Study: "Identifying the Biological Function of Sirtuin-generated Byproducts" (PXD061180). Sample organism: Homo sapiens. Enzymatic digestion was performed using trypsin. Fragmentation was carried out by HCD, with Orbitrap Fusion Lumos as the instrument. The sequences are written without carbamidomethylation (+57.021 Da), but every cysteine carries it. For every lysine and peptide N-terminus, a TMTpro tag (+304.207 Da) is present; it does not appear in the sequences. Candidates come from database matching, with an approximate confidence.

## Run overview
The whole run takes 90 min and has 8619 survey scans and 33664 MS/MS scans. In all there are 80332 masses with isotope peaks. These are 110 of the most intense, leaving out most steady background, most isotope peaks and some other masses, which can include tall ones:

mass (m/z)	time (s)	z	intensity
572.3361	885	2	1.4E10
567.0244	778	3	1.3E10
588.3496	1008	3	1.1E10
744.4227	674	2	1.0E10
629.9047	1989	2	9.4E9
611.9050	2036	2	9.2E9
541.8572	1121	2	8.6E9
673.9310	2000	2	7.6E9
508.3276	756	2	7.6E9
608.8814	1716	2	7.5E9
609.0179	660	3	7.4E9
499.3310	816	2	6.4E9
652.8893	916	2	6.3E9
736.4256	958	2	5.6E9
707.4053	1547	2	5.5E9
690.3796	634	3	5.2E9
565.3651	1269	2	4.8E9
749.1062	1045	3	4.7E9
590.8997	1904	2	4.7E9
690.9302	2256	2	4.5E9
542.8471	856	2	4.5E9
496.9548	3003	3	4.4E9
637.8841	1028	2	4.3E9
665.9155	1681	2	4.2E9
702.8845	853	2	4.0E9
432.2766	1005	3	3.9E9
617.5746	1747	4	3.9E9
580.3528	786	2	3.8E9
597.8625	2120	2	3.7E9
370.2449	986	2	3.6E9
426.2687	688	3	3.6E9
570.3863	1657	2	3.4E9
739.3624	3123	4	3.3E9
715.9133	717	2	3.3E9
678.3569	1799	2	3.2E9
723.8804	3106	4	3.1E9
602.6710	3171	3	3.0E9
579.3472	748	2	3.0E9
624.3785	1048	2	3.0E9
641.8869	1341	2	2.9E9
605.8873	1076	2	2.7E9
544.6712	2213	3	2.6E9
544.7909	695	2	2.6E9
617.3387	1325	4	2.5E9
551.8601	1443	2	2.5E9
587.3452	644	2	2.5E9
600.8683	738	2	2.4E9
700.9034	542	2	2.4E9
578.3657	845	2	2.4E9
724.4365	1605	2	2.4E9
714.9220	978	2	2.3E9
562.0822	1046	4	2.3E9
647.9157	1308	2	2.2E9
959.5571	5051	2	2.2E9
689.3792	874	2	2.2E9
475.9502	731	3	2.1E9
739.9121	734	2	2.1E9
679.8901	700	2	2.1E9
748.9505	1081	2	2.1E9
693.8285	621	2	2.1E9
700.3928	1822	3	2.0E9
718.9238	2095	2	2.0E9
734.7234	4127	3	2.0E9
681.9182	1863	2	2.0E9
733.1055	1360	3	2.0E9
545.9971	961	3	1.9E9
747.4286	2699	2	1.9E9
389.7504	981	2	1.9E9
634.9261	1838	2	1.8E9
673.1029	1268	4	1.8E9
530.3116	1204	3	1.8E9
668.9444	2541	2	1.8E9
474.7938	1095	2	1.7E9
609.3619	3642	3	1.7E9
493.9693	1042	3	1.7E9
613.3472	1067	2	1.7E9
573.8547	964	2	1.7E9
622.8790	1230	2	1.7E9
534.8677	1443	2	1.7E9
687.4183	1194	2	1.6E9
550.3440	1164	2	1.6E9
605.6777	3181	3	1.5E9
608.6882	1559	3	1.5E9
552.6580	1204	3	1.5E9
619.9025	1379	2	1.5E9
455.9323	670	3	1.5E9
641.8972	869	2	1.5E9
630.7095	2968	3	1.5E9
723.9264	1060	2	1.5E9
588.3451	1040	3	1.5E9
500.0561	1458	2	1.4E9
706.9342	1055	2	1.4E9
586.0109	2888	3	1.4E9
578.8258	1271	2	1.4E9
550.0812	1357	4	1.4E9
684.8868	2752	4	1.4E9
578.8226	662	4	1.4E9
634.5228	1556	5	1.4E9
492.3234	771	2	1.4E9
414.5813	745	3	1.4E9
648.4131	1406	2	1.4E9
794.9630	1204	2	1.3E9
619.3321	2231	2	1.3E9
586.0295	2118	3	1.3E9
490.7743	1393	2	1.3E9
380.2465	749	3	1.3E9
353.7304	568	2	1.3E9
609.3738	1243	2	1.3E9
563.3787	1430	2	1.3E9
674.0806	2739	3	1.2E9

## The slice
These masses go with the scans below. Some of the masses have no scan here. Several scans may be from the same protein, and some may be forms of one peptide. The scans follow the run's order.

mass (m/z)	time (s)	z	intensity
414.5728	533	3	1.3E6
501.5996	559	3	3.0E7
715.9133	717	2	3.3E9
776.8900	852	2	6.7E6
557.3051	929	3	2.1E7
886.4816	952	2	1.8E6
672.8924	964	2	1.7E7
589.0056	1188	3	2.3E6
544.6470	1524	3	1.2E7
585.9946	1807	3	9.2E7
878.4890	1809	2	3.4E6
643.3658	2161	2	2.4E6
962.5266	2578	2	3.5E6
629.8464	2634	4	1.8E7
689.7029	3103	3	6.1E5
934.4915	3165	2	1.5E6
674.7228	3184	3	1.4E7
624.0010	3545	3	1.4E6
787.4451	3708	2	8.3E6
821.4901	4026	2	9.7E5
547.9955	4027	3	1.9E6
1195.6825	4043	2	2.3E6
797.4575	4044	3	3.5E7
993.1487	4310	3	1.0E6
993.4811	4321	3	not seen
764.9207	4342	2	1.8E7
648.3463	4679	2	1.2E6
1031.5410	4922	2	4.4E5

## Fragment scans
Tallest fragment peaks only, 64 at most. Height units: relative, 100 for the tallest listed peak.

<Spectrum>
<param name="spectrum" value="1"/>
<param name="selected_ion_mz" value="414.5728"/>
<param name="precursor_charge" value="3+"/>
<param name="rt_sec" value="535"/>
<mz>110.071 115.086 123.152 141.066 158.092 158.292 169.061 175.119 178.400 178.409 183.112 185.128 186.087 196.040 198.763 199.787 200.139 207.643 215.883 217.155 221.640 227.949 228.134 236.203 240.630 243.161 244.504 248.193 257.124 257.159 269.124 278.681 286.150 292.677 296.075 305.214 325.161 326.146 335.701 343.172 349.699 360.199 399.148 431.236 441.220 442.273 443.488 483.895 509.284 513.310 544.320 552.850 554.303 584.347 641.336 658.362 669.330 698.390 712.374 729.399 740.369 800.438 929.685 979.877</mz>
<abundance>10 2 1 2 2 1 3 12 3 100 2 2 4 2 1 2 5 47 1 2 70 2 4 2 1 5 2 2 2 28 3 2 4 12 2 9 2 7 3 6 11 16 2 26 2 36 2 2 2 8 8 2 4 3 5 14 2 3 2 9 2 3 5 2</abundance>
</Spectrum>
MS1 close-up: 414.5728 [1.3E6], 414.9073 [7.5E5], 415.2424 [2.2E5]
Peptide call: HAANLAGQR 0.99
Peak assignments: 110.071 = Imm-H | 158.092 = y1-17 | 175.119 = y1 | 185.128 = int(LA) | 186.087 = int(AN) | 200.139 = int(NL-28) | 221.640 = b1(2+) | 228.134 = int(NL) | 257.124 = int(AAN) | 257.159 = b2(2+) | 286.150 = y2-17 | 292.677 = b3(2+) | 305.214 = whole tag | 343.172 = y3-17 | 349.699 = b4(2+) | 360.199 = y3 | 431.236 = y4 | 442.273 = b1 | 513.310 = b2 | 544.320 = y5 | 584.347 = b3 | 641.336 = y6-17 | 658.362 = y6 | 698.390 = b4 | 712.374 = y7-17 | 729.399 = y7 | 800.438 = y8

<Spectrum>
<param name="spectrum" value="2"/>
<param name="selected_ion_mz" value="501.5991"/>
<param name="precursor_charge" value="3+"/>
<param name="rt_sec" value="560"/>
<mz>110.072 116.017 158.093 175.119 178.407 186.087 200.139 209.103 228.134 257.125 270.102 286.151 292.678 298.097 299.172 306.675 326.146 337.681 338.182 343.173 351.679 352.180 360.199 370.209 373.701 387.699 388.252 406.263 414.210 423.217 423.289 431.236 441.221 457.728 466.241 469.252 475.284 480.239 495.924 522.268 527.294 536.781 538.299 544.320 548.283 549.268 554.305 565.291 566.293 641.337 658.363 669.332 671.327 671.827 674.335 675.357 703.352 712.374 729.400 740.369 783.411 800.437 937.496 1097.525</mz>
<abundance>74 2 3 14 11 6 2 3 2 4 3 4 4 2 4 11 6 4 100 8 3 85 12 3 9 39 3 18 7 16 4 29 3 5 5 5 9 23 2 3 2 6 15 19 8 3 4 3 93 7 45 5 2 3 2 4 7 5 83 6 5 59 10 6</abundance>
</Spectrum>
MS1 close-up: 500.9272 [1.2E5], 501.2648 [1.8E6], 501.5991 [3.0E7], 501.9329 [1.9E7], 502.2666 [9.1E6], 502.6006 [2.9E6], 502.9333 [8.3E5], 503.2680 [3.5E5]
Relative to scan 1, the neutral mass is about 261.08 Da heavier. The peaks in common include that scan's y1, y3, y4, y5, y6, y7 and y8. Shifted by that mass, divided by the ion's charge: that scan's b1 to 703.352 (b3 here), b1(2+) to 352.180 (b3(2+) here), b2(2+) to 387.699 (b4(2+) here), b3(2+) to 423.217 (b5(2+) here), b4(2+) to 480.239 (b6(2+) here).
Peptide call: TCHAANLAGQR 0.99
Peak assignments: 110.072 = Imm-H | 158.093 = y1-17 | 175.119 = y1 | 186.087 = int(AN) | 200.139 = int(NL-28) | 209.103 = int(HA) | 228.134 = int(NL) | 257.125 = int(AAN) | 270.102 = int(CH-28) | 286.151 = y2-17 | 298.097 = int(CH) | 299.172 = int(ANL) | 343.173 = y3-17 | 352.180 = b3(2+) | 360.199 = y3 | 370.209 = int(AANL) | 387.699 = b4(2+) | 406.263 = b1 | 414.210 = y4-17 | 423.217 = b5(2+) | 431.236 = y4 | 469.252 = y9(2+) | 480.239 = b6(2+) | 495.924 = precursor-17(3+) | 527.294 = y5-17 | 536.781 = b7(2+) | 538.299 = a2 | 544.320 = y5 | 548.283 = b2-18 | 549.268 = y10(2+) | 566.293 = b2 | 641.337 = y6-17 | 658.363 = y6 | 675.357 = a3 | 703.352 = b3 | 712.374 = y7-17 | 729.400 = y7 | 783.411 = y8-17 | 800.437 = y8 | 937.496 = y9 | 1097.525 = y10

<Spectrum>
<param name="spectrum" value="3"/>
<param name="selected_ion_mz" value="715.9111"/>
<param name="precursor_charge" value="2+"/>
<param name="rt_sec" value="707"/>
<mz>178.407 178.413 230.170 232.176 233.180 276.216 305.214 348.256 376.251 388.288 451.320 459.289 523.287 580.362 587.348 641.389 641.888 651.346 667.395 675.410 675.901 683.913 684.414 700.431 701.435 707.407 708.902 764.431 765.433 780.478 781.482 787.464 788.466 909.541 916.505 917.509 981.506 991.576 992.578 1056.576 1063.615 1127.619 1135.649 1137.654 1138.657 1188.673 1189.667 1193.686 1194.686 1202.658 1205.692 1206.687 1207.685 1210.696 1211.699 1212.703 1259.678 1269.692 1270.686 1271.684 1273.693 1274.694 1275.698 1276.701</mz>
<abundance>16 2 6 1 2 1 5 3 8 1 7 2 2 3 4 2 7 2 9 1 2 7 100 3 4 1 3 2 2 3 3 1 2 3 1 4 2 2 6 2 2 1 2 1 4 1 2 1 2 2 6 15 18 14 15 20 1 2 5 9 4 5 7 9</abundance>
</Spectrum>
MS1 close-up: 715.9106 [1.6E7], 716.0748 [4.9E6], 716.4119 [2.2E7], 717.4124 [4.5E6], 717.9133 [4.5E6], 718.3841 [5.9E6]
Peptide call: AM[Oxidation]QISEK 0.90
Peak assignments: 305.214 = whole tag | 348.256 = a1 | 376.251 = b1 | 451.320 = y1 | 459.289 = b2-64 | 523.287 = b2 | 580.362 = y2 | 587.348 = b3-64 | 651.346 = b3 | 667.395 = y3 | 683.913 = precursor-64(2+) | 700.431 = b4-64 | 764.431 = b4 | 780.478 = y4 | 787.464 = b5-64 | 916.505 = b6-64 | 991.576 = y6-64

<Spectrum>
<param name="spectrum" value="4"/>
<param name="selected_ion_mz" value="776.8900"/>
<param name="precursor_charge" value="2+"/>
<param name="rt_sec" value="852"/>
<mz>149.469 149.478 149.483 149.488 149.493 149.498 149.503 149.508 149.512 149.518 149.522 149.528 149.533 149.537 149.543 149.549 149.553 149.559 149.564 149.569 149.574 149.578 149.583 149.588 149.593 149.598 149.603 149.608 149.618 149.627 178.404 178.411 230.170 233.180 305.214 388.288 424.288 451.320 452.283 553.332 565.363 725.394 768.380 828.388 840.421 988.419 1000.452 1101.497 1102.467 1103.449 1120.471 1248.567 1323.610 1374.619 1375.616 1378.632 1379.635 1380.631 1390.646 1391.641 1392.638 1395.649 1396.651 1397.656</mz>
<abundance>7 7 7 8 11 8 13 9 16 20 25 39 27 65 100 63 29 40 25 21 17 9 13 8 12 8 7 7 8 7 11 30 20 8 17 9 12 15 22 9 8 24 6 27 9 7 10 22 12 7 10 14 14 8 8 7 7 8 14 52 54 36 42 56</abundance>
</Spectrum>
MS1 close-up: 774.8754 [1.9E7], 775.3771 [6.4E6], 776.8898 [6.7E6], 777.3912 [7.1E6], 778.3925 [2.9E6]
Peptide call: FTCDCNK 0.90
Peak assignments: 305.214 = whole tag | 424.288 = a1 | 451.320 = y1 | 452.283 = b1 | 553.332 = b2 | 565.363 = y2 | 725.394 = y3 | 768.380 = precursor-17(2+) | 828.388 = b4 | 840.421 = y4 | 988.419 = b5 | 1000.452 = y5 | 1101.497 = y6 | 1102.467 = b6

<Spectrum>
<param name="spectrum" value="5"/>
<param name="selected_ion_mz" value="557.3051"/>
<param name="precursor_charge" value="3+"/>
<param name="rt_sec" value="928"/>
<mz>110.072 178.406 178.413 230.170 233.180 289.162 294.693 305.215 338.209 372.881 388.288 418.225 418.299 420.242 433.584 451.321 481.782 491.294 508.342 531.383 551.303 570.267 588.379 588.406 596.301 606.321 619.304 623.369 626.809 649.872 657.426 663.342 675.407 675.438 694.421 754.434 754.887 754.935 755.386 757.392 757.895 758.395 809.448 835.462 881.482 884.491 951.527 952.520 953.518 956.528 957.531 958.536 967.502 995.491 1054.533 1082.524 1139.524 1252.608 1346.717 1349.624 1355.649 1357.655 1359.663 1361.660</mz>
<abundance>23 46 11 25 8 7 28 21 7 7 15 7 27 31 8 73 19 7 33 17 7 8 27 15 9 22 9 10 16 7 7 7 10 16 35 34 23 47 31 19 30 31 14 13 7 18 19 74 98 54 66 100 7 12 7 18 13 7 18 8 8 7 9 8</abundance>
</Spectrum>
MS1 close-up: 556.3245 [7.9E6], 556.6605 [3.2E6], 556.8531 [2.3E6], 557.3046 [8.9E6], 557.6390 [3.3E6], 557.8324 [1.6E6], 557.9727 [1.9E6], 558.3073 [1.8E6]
Peptide call: LLGSCCSHK 0.99
Peak assignments: 110.072 = Imm-H | 294.693 = y2(2+) | 305.215 = whole tag | 338.209 = y3(2+) | 418.225 = y4(2+) | 418.299 = b1 | 451.321 = y1 | 531.383 = b2 | 551.303 = precursor-18(3+) | 570.267 = y7(2+) | 588.379 = y2 | 588.406 = b3 | 626.809 = y8(2+) | 657.426 = b4-18 | 675.407 = y3 | 675.438 = b4 | 835.462 = b5 | 967.502 = a6 | 995.491 = b6 | 1054.533 = a7 | 1082.524 = b7 | 1139.524 = y7 | 1252.608 = y8

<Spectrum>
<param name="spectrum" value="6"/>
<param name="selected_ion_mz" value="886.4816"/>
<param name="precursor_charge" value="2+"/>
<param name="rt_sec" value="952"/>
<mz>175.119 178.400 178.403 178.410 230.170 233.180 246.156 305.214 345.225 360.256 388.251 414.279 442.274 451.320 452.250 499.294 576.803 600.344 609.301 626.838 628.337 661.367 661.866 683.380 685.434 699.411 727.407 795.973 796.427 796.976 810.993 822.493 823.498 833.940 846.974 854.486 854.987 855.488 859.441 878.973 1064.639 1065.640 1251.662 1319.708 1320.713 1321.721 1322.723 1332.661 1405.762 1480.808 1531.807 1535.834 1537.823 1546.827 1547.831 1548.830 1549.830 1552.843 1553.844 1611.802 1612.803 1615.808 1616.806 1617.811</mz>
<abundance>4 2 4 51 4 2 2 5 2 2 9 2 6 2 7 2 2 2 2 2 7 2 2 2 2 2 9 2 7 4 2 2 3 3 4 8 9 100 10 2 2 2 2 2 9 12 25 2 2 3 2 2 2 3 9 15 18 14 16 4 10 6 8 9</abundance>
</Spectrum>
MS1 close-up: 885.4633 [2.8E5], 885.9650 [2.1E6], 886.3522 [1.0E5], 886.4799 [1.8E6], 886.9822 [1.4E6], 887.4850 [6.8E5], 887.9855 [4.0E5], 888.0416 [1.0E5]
Peptide call: M[Oxidation]PCQLHQVIVAR 0.90
Peak assignments: 175.119 = y1 | 246.156 = y2 | 305.214 = whole tag | 345.225 = y3 | 452.250 = b1 | 685.434 = y6 | 822.493 = y7 | 854.486 = precursor-64(2+) | 854.987 = precursor-64(2+)+i | 1320.713 = y11 | 1321.721 = y11+i

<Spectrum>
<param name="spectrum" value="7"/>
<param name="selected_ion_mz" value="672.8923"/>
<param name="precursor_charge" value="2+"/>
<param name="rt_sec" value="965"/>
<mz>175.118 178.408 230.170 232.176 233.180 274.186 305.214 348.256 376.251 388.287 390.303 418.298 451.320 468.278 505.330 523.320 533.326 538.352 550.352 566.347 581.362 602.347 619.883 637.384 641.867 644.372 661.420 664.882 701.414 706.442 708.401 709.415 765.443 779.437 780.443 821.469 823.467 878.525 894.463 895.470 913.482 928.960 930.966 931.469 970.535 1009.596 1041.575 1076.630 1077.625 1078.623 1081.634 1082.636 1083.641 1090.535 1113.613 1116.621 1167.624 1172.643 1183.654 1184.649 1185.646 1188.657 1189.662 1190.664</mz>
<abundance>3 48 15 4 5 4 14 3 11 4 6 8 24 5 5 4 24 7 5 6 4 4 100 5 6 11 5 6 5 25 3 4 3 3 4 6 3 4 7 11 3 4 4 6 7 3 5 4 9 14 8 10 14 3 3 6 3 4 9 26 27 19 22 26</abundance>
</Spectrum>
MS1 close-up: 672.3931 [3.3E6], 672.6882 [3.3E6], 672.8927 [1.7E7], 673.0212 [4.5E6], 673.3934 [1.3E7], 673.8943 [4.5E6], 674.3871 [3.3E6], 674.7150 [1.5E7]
Peptide call: AFNAADK 0.45
Peak assignments: 305.214 = whole tag | 348.256 = a1 | 376.251 = b1 | 451.320 = y1 | 523.320 = b2 | 566.347 = y2 | 637.384 = y3 | 708.401 = b4 | 779.437 = b5 | 894.463 = b6

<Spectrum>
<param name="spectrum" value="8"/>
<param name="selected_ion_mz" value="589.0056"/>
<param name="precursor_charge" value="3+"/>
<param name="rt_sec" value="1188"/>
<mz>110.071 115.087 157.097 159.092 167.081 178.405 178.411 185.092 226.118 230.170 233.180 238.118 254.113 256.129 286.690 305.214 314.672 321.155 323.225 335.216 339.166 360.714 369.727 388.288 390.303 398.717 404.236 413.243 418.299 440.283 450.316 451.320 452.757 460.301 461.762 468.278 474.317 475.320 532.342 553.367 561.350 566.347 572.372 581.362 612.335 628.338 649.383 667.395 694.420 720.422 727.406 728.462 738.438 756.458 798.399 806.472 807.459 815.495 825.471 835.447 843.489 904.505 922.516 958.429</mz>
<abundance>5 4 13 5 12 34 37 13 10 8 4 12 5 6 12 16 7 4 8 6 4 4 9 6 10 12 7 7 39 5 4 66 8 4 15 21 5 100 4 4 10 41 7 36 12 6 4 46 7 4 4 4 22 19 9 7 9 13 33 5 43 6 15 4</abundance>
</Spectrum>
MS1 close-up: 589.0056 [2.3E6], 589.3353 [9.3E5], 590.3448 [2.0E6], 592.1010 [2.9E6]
Peptide call: IGPPSSPSATDK 0.99
Peak assignments: 157.097 = int(PS-28) | 167.081 = int(PS-18) | 185.092 = int(PS) | 238.118 = int(PSA-18) | 256.129 = int(PSA) | 305.214 = whole tag | 339.166 = int(GPPS) | 360.714 = y4-18(2+) | 390.303 = a1 | 418.299 = b1 | 451.320 = y1 | 452.757 = y6-18(2+) | 461.762 = y6(2+) | 475.320 = b2 | 566.347 = y2 | 572.372 = b3 | 649.383 = y3-18 | 667.395 = y3 | 720.422 = y4-18 | 728.462 = a5 | 738.438 = y4 | 756.458 = b5 | 807.459 = y5-18 | 815.495 = a6 | 825.471 = y5 | 843.489 = b6 | 904.505 = y6-18 | 922.516 = y6

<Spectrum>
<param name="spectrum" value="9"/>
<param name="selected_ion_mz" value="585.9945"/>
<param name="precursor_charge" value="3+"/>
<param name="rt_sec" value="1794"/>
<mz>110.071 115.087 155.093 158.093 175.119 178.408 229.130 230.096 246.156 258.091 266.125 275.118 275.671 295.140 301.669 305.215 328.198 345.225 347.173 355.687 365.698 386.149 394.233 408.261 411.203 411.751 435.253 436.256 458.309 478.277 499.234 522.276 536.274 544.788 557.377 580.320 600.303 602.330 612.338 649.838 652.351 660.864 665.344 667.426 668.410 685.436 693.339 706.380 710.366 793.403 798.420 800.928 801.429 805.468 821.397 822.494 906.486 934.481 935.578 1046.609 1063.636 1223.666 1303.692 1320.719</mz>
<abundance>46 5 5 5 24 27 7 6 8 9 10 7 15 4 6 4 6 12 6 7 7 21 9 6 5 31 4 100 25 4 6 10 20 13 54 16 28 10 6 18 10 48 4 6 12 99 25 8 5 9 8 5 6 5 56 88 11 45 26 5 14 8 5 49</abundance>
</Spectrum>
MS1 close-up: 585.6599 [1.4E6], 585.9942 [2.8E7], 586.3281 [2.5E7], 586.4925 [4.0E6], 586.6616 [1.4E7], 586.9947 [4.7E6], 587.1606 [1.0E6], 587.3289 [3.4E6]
Against scan 6, this peptide measures about 15.99 Da lighter. The peaks in common include that scan's y1, y2, y3, y6, y7 and y11. Shifted by that mass: scan 6's b1 to 436.256.
Peptide call: MPCQLHQVIVAR 0.99
Peak assignments: 110.071 = Imm-H | 158.093 = y1-17 | 175.119 = y1 | 229.130 = y2-17 | 230.096 = int(PC-28) | 246.156 = y2 | 258.091 = int(PC) | 266.125 = int(HQ) | 305.215 = whole tag | 328.198 = y3-17 | 345.225 = y3 | 386.149 = int(PCQ) | 408.261 = a1 | 411.751 = y7(2+) | 436.256 = b1 | 458.309 = y4 | 478.277 = int(LHQV) | 499.234 = int(PCQL) | 536.274 = b6(2+) | 557.377 = y5 | 580.320 = precursor-17(3+) | 600.303 = b7(2+) | 612.338 = y10(2+) | 649.838 = b8(2+) | 652.351 = y11-17(2+) | 660.864 = y11(2+) | 665.344 = a3 | 668.410 = y6-17 | 685.436 = y6 | 693.339 = b3 | 706.380 = b9(2+) | 793.403 = a4 | 805.468 = y7-17 | 821.397 = b4 | 822.494 = y7 | 906.486 = a5 | 934.481 = b5 | 935.578 = y8 | 1046.609 = y9-17 | 1063.636 = y9 | 1223.666 = y10 | 1303.692 = y11-17 | 1320.719 = y11

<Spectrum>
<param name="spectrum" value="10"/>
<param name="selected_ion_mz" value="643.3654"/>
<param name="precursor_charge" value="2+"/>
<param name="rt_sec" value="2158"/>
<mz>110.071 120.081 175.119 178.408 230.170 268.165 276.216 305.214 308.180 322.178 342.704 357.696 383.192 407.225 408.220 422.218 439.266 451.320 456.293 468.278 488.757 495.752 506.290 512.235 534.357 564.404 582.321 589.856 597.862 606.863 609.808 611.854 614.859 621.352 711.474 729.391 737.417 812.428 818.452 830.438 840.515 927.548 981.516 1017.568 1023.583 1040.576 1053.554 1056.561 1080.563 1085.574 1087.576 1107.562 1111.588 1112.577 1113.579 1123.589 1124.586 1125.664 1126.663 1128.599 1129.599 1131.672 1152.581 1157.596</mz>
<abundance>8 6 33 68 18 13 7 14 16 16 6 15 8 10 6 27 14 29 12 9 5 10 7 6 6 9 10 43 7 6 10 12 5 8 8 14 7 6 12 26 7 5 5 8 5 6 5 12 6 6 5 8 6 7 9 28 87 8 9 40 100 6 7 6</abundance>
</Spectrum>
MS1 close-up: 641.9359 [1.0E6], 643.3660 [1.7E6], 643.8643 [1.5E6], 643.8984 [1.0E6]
Peptide call: YNFTPLAR 0.99
Peak assignments: 120.081 = Imm-F | 175.119 = y1 | 305.214 = whole tag | 439.266 = y4-17 | 456.293 = y4 | 468.278 = b1 | 582.321 = b2 | 729.391 = b3 | 812.428 = b4-18 | 818.452 = y7 | 830.438 = b4 | 1040.576 = b6

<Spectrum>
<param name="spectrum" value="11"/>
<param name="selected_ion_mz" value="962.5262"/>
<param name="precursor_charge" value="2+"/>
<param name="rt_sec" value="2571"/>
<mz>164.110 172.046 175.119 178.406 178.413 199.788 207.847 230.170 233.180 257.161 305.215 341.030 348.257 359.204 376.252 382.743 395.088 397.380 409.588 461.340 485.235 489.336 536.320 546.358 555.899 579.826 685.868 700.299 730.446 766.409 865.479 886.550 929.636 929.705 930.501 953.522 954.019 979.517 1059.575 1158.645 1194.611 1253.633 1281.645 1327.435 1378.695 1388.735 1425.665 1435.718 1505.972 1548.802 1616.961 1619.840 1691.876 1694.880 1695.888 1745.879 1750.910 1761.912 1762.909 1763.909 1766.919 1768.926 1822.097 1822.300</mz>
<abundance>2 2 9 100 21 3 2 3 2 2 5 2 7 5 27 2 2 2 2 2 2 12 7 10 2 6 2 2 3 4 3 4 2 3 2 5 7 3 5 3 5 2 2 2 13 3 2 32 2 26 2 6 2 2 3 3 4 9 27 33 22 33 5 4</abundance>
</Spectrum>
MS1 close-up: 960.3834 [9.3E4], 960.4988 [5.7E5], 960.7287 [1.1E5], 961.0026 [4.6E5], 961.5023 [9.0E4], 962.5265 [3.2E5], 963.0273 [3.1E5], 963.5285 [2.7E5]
Peptide call: ALGPSSQNVTEYVVR 0.99
Peak assignments: 175.119 = y1 | 257.161 = y2-17 | 305.215 = whole tag | 348.257 = a1 | 376.252 = b1 | 461.340 = a2 | 489.336 = b2 | 536.320 = y4 | 546.358 = b3 | 730.446 = b5 | 766.409 = y6 | 865.479 = y7 | 953.522 = precursor-18(2+) | 954.019 = precursor-17(2+) | 979.517 = y8 | 1059.575 = b8 | 1158.645 = b9 | 1194.611 = y10 | 1281.645 = y11 | 1378.695 = y12 | 1388.735 = b11 | 1435.718 = y13 | 1548.802 = y14

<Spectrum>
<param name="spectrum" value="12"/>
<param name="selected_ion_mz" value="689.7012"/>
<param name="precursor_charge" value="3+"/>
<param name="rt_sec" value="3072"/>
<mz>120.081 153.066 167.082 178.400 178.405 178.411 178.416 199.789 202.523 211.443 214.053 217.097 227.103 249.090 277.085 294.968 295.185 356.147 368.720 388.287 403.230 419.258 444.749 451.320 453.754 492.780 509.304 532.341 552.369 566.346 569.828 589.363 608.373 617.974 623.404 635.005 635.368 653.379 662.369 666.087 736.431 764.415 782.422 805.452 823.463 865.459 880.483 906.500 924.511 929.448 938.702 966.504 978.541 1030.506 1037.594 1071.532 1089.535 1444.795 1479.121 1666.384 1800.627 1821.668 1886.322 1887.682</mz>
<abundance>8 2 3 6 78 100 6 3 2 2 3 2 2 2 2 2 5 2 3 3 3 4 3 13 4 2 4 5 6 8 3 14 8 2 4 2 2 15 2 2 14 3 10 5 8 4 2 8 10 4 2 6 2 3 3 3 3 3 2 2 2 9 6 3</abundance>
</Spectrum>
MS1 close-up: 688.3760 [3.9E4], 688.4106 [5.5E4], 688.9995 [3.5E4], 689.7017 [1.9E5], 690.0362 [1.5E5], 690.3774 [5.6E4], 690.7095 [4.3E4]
Peptide call: NIGFSTLTM[Oxidation]ESDK 0.99
Peak assignments: 120.081 = Imm-F | 419.258 = b1 | 451.320 = y1 | 532.341 = b2 | 566.346 = y2 | 589.363 = b3 | 635.368 = y3-18 | 653.379 = y3 | 736.431 = b4 | 764.415 = y4-18 | 782.422 = y4 | 805.452 = b5-18 | 823.463 = b5 | 865.459 = y5-64 | 906.500 = b6-18 | 924.511 = b6 | 929.448 = y5 | 966.504 = y6-64 | 1030.506 = y6 | 1037.594 = b7

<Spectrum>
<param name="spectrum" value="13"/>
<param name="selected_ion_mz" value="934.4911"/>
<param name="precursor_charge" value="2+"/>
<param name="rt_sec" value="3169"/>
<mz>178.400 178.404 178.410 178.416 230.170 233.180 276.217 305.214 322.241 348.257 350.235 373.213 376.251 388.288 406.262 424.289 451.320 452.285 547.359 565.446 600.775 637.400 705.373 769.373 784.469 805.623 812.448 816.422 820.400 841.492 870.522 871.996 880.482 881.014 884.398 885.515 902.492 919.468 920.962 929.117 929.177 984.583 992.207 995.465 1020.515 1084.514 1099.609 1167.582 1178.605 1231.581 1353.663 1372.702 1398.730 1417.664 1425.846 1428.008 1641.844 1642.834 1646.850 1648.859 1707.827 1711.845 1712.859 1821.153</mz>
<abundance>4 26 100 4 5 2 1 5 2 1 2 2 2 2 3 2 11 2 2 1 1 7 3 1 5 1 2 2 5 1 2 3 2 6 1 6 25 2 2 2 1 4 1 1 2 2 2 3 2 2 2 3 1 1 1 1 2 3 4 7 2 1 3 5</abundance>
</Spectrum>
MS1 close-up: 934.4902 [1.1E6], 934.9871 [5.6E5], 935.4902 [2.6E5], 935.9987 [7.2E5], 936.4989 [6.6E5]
Peptide call: TM[Oxidation]TDDVTFWK 0.90
Peak assignments: 305.214 = whole tag | 406.262 = b1 | 451.320 = y1 | 637.400 = y2 | 705.373 = b4-64 | 769.373 = b4 | 784.469 = y3 | 820.400 = b5-64 | 884.398 = b5 | 885.515 = y4 | 902.492 = precursor-64(2+) | 919.468 = b6-64 | 984.583 = y5 | 1020.515 = b7-64 | 1084.514 = b7 | 1099.609 = y6 | 1167.582 = b8-64 | 1231.581 = b8 | 1353.663 = b9-64 | 1398.730 = y9-64 | 1417.664 = b9

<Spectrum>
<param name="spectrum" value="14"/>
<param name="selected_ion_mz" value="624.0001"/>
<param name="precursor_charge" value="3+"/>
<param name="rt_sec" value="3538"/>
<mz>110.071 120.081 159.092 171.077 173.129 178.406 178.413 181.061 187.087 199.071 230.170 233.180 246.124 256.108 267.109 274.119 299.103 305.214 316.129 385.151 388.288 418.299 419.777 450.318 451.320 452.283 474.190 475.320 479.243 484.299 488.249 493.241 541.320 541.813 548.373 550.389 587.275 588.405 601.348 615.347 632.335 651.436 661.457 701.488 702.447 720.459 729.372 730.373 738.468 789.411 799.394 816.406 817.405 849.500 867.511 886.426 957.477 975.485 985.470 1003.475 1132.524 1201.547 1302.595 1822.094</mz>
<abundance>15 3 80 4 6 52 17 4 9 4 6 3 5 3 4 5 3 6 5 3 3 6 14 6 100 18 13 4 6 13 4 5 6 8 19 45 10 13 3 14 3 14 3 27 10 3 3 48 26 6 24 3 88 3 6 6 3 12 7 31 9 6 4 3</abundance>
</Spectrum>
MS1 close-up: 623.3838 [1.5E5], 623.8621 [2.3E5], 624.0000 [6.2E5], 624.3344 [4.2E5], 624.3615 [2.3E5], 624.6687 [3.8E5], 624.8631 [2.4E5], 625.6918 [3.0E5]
Peptide call: FYDSWESTVK 0.99
Peak assignments: 120.081 = Imm-F | 159.092 = Imm-W | 246.124 = int(SW-28) | 256.108 = int(SW-18) | 274.119 = int(SW) | 305.214 = whole tag | 316.129 = int(WE) | 451.320 = y1 | 452.283 = b1 | 550.389 = y2 | 615.347 = b2 | 651.436 = y3 | 720.459 = y4-18 | 730.373 = b3 | 738.468 = y4 | 789.411 = a4 | 799.394 = b4-18 | 817.405 = b4 | 849.500 = y5-18 | 867.511 = y5 | 975.485 = a5 | 985.470 = b5-18 | 1003.475 = b5 | 1132.524 = b6 | 1201.547 = b7-18 | 1302.595 = b8-18

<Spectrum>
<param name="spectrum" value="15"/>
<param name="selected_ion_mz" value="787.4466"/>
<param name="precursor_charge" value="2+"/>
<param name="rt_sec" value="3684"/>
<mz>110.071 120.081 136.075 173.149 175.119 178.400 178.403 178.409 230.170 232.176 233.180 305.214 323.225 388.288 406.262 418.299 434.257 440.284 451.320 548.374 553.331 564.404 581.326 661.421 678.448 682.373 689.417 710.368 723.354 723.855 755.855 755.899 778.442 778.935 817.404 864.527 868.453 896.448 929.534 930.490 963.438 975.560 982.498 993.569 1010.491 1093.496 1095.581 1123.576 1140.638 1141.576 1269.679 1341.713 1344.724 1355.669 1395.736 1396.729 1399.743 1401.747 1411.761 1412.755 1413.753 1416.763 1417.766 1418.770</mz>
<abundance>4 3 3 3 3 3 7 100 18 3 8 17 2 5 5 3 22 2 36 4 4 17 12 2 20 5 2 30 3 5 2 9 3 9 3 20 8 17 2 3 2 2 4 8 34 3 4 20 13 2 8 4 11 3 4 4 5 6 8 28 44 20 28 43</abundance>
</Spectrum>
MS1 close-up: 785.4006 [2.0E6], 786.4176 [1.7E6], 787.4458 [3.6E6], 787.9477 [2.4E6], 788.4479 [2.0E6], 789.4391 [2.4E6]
Peptide call: EFEWNLK 0.99
Peak assignments: 120.081 = Imm-F | 305.214 = whole tag | 406.262 = a1 | 434.257 = b1 | 451.320 = y1 | 553.331 = a2 | 564.404 = y2 | 581.326 = b2 | 661.421 = y3-17 | 678.448 = y3 | 682.373 = a3 | 710.368 = b3 | 778.442 = precursor-18(2+) | 778.935 = precursor-17(2+) | 864.527 = y4 | 868.453 = a4 | 896.448 = b4 | 975.560 = y5-18 | 982.498 = a5 | 993.569 = y5 | 1010.491 = b5 | 1095.581 = a6 | 1123.576 = b6 | 1140.638 = y6

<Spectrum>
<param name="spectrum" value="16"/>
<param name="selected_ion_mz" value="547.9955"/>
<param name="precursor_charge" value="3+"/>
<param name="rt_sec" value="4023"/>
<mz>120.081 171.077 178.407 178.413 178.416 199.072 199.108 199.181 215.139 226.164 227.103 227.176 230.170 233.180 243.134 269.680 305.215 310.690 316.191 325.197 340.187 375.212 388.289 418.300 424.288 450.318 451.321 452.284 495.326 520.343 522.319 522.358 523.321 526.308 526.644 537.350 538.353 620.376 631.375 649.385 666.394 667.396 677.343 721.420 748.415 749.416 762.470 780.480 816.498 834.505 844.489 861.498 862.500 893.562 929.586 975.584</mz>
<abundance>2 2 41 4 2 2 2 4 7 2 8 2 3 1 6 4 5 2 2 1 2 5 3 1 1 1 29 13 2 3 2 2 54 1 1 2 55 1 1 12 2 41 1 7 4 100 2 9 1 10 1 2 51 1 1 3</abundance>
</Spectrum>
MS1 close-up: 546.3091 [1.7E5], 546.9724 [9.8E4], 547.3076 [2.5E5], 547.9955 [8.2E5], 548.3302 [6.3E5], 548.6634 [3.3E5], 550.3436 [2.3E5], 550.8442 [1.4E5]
Peptide call: FAPELLESK 0.99
Peak assignments: 120.081 = Imm-F | 199.108 = int(PE-28) | 199.181 = int(LL-28) | 215.139 = int(EL-28) | 226.164 = y1(2+) | 227.103 = int(PE) | 227.176 = int(LL) | 243.134 = int(EL) | 269.680 = y2(2+) | 305.215 = whole tag | 325.197 = y3-18(2+) | 340.187 = int(PEL) | 424.288 = a1 | 451.321 = y1 | 452.284 = b1 | 495.326 = a2 | 520.343 = y2-18 | 523.321 = b2 | 538.353 = y2 | 620.376 = b3 | 649.385 = y3-18 | 667.396 = y3 | 721.420 = a4 | 749.416 = b4 | 762.470 = y4-18 | 780.480 = y4 | 834.505 = a5 | 844.489 = b5-18 | 862.500 = b5 | 893.562 = y5 | 975.584 = b6

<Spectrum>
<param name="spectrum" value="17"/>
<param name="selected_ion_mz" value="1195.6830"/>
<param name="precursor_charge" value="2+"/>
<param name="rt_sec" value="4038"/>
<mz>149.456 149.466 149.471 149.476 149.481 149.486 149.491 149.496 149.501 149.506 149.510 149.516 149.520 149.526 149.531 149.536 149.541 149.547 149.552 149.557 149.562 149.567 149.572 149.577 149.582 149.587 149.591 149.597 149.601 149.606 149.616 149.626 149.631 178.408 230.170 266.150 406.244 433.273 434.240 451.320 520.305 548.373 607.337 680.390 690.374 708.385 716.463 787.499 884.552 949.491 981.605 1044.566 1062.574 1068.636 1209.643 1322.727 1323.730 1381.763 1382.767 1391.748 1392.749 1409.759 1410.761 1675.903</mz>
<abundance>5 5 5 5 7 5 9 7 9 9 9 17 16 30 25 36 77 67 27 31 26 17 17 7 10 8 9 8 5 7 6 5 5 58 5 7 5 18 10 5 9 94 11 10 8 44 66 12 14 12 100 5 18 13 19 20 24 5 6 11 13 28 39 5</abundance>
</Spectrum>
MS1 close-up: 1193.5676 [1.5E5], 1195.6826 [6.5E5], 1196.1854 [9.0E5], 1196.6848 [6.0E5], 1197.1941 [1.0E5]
Peptide call: QSSTPGSLFLSPPAPAPK 0.99
Peak assignments: 266.150 = int(PPA) | 433.273 = b1 | 434.240 = int(PPAPA) | 451.320 = y1 | 520.305 = b2 | 548.373 = y2 | 607.337 = b3 | 680.390 = a4 | 690.374 = b4-18 | 708.385 = b4 | 716.463 = y4 | 787.499 = y5 | 884.552 = y6 | 949.491 = b7 | 981.605 = y7 | 1044.566 = b8-18 | 1062.574 = b8 | 1068.636 = y8 | 1209.643 = b9 | 1322.727 = b10 | 1323.730 = b10+i | 1381.763 = a11 | 1382.767 = a11+i | 1391.748 = b11-18 | 1392.749 = b11-18+i | 1409.759 = b11 | 1410.761 = b11+i

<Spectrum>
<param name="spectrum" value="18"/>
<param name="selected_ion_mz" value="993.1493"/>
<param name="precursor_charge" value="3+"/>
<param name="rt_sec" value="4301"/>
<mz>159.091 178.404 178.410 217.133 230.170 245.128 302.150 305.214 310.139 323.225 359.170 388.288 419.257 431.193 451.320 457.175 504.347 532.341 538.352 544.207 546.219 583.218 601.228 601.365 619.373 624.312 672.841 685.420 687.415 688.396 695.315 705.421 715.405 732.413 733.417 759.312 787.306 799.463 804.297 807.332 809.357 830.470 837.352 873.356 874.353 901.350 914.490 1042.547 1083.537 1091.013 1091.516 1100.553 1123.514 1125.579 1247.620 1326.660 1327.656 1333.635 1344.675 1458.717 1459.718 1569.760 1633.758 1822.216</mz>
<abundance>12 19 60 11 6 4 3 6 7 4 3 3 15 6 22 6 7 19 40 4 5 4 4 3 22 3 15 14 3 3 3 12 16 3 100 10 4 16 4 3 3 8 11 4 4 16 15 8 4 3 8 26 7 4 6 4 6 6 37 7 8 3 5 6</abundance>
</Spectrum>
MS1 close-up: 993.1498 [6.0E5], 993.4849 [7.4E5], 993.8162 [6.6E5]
Peptide call: NISNPPDM[Oxidation]SGWNPFGEDNFSK 0.99
Peak assignments: 159.091 = Imm-W | 217.133 = int(PF-28) | 245.128 = int(PF) | 302.150 = int(PFG) | 305.214 = whole tag | 310.139 = int(PPD) | 359.170 = int(NPF) | 419.257 = b1 | 431.193 = int(PFGE) | 451.320 = y1 | 457.175 = int(PPDM[Oxidation]) | 504.347 = a2 | 532.341 = b2 | 538.352 = y2 | 544.207 = int(PPDM[Oxidation]S) | 546.219 = int(PFGED) | 601.228 = int(PPDM[Oxidation]SG) | 601.365 = b3-18 | 619.373 = b3 | 624.312 = y8(2+) | 672.841 = y9(2+) | 685.420 = y3 | 705.421 = a4 | 715.405 = b4-18 | 733.417 = b4 | 799.463 = y4 | 830.470 = b5 | 914.490 = y5 | 1042.547 = b7 | 1083.537 = y7-17 | 1100.553 = y7 | 1125.579 = b8-64 | 1247.620 = y8 | 1326.660 = y9-18 | 1327.656 = y9-17 | 1333.635 = b10 | 1344.675 = y9 | 1458.717 = y10 | 1459.718 = y10+i | 1569.760 = b12-64 | 1633.758 = b12

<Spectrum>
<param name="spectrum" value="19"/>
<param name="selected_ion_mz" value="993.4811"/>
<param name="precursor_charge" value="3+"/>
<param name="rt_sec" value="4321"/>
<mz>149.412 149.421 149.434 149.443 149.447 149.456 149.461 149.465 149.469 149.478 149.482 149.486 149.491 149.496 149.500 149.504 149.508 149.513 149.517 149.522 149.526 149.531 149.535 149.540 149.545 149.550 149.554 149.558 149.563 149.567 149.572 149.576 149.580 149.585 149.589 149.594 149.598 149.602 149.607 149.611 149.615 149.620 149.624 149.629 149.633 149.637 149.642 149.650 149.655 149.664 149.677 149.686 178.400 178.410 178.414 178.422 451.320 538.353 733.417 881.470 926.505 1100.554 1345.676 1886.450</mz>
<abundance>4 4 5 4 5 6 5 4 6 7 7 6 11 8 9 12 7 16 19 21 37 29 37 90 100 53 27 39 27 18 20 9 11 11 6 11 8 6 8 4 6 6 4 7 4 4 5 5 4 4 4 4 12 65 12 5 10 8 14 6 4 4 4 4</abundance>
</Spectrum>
Peptide call: NISNPPDM[Oxidation]SGWNPFGEDNFSK picked at isotope +1 0.30
Peak assignments: 451.320 = y1 | 538.353 = y2 | 733.417 = b4 | 1100.554 = y7

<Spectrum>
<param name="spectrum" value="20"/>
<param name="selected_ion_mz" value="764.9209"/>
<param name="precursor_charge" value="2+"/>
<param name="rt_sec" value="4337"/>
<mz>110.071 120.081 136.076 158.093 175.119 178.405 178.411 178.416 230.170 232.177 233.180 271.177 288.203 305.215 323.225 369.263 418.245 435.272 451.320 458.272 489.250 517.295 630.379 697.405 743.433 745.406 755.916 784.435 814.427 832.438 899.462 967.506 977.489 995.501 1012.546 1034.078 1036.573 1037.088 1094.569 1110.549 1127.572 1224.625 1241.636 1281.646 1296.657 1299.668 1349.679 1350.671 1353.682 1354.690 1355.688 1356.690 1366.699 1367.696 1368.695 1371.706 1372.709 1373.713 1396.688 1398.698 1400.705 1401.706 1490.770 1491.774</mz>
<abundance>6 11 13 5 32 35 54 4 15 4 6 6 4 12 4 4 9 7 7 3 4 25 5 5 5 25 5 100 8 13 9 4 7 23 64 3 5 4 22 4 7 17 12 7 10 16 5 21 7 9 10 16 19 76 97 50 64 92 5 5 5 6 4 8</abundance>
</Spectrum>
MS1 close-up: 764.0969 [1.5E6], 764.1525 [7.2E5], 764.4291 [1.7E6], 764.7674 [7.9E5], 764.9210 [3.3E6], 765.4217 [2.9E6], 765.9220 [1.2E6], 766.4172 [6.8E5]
Peptide call: PDLDSYVFLR 0.99
Peak assignments: 120.081 = Imm-F | 136.076 = Imm-Y | 158.093 = y1-17 | 175.119 = y1 | 271.177 = y2-17 | 288.203 = y2 | 305.215 = whole tag | 418.245 = y3-17 | 435.272 = y3 | 517.295 = b2 | 630.379 = b3 | 697.405 = y5 | 745.406 = b4 | 755.916 = precursor-18(2+) | 784.435 = y6 | 814.427 = b5-18 | 832.438 = b5 | 899.462 = y7 | 967.506 = a6 | 977.489 = b6-18 | 995.501 = b6 | 1012.546 = y8 | 1094.569 = b7 | 1110.549 = y9-17 | 1127.572 = y9 | 1241.636 = b8

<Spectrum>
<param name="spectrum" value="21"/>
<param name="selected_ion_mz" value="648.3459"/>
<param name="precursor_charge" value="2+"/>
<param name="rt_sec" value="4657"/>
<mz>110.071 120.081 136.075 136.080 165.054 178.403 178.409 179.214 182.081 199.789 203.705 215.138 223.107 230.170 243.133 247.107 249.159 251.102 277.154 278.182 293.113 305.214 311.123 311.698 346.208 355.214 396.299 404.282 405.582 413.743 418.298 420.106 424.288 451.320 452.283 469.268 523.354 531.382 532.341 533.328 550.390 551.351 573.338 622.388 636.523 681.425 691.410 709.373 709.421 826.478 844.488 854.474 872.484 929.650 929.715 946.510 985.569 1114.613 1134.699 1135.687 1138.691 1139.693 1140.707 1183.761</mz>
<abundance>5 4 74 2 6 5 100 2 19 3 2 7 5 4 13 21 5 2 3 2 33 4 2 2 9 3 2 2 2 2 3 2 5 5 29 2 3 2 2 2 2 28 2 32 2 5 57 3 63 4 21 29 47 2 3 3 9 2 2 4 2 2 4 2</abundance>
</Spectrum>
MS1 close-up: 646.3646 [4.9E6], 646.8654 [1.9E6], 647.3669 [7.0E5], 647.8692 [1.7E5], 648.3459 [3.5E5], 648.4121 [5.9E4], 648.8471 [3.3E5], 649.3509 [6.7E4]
Peptide call: FVASYLEY 0.99
Peak assignments: 120.081 = Imm-F | 136.075 = Imm-Y | 182.081 = y1 | 215.138 = int(LE-28) | 223.107 = int(SY-28) | 243.133 = int(LE) | 249.159 = int(YL-28) | 251.102 = int(SY) | 277.154 = int(YL) | 293.113 = y2-18 | 305.214 = whole tag | 311.123 = y2 | 424.288 = a1 | 452.283 = b1 | 523.354 = a2 | 551.351 = b2 | 622.388 = b3 | 681.425 = a4 | 691.410 = b4-18 | 709.421 = b4 | 844.488 = a5 | 854.474 = b5-18 | 872.484 = b5 | 985.569 = b6 | 1114.613 = b7

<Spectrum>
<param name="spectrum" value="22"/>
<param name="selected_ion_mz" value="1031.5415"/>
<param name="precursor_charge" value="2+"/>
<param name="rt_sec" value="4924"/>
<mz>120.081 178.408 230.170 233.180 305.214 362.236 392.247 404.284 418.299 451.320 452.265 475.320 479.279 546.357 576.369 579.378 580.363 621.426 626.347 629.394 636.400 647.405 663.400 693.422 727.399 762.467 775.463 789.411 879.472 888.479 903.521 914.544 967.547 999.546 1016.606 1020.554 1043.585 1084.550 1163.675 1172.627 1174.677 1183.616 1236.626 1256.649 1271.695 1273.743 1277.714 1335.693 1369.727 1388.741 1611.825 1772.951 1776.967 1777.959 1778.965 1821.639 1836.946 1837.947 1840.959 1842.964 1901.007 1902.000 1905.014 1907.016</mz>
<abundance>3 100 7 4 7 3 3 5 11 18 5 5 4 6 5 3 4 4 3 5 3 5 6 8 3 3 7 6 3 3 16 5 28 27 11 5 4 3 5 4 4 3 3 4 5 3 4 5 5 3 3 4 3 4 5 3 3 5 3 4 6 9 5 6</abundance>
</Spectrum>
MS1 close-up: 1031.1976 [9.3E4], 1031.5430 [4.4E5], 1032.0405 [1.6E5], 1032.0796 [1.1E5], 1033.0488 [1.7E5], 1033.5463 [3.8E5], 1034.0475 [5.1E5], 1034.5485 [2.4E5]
Peptide call: LQM[Oxidation]WVEEVM[Oxidation]EK 0.90
Peak assignments: 305.214 = whole tag | 418.299 = b1 | 451.320 = y1 | 546.357 = b2 | 580.363 = y2 | 629.394 = b3-64 | 663.400 = y3-64 | 727.399 = y3 | 762.467 = y4-64 | 879.472 = b4 | 914.544 = b5-64 | 999.546 = precursor-64(2+) | 1020.554 = y6-64 | 1043.585 = b6-64 | 1084.550 = y6 | 1172.627 = b7-64 | 1183.616 = y7 | 1236.626 = b7 | 1271.695 = b8-64 | 1335.693 = b8

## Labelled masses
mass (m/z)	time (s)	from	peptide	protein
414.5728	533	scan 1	HAANLAGQR	PTK7
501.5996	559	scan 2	TCHAANLAGQR	PTK7
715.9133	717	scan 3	AM[Oxidation]QISEK	CLTC
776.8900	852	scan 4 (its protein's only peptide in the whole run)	FTCDCNK	JAG1 (rests on one peptide)
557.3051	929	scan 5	LLGSCCSHK	HIRIP3
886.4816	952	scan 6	M[Oxidation]PCQLHQVIVAR	CAPN2
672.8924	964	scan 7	AFNAADK (only a guess)	GTF2F1, if the peptide is right
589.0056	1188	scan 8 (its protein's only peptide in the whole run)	IGPPSSPSATDK	EFR3A (rests on one peptide)
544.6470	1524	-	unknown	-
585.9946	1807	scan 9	MPCQLHQVIVAR	CAPN2
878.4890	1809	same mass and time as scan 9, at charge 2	MPCQLHQVIVAR	CAPN2
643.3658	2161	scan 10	YNFTPLAR	GTF2F1
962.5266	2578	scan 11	ALGPSSQNVTEYVVR	GTF2F1
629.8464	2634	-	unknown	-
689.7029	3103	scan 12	NIGFSTLTM[Oxidation]ESDK	CLTC (or a close relative)
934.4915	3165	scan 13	TM[Oxidation]TDDVTFWK	CLTC
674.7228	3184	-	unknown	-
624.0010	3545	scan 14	FYDSWESTVK	WNK1
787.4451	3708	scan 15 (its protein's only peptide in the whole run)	EFEWNLK	YTHDF1 (rests on one peptide)
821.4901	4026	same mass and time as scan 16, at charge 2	FAPELLESK	GINS4
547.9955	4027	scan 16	FAPELLESK	GINS4
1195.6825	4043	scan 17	QSSTPGSLFLSPPAPAPK	WNK1
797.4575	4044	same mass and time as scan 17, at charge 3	QSSTPGSLFLSPPAPAPK	WNK1
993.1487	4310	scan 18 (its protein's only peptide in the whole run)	NISNPPDM[Oxidation]SGWNPFGEDNFSK	BMP2K (rests on one peptide)
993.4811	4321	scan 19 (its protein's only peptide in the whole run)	NISNPPDM[Oxidation]SGWNPFGEDNFSK picked at isotope +1 (only a guess)	BMP2K, if the peptide is right (rests on one peptide)
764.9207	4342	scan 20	PDLDSYVFLR	GINS4
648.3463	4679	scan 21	FVASYLEY	TOE1
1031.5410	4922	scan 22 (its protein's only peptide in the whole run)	LQM[Oxidation]WVEEVM[Oxidation]EK	PCYOX1L (rests on one peptide)

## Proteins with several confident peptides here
- Scans 1 and 2: 2 peptides of Inactive tyrosine-protein kinase 7 (PTK7, Q13308). These scans cover residues 390-400 of its 1070 residues.
- Scans 3, 12 and 13: 3 peptides of Clathrin heavy chain 1 (CLTC, Q00610). These scans cover residues 24-36, 103-112 and 263-269 of its 1675 residues. 1 of the peptides could also come from a close relative.
- Scans 10 and 11: 2 peptides of General transcription factor IIF subunit 1 (GTF2F1, P35269). These scans cover residues 3-17 and 144-151 of its 517 residues. Scan 7 may belong here too.
- Scans 14 and 17: 2 peptides of Serine/threonine-protein kinase WNK1 (WNK1, Q9H4A3). These scans cover residues 9-26 and 283-292 of its 2382 residues.
- Scans 16 and 20: 2 peptides of DNA replication complex GINS protein SLD5 (GINS4, Q9BRT9). These scans cover residues 39-47 and 165-174 of its 223 residues.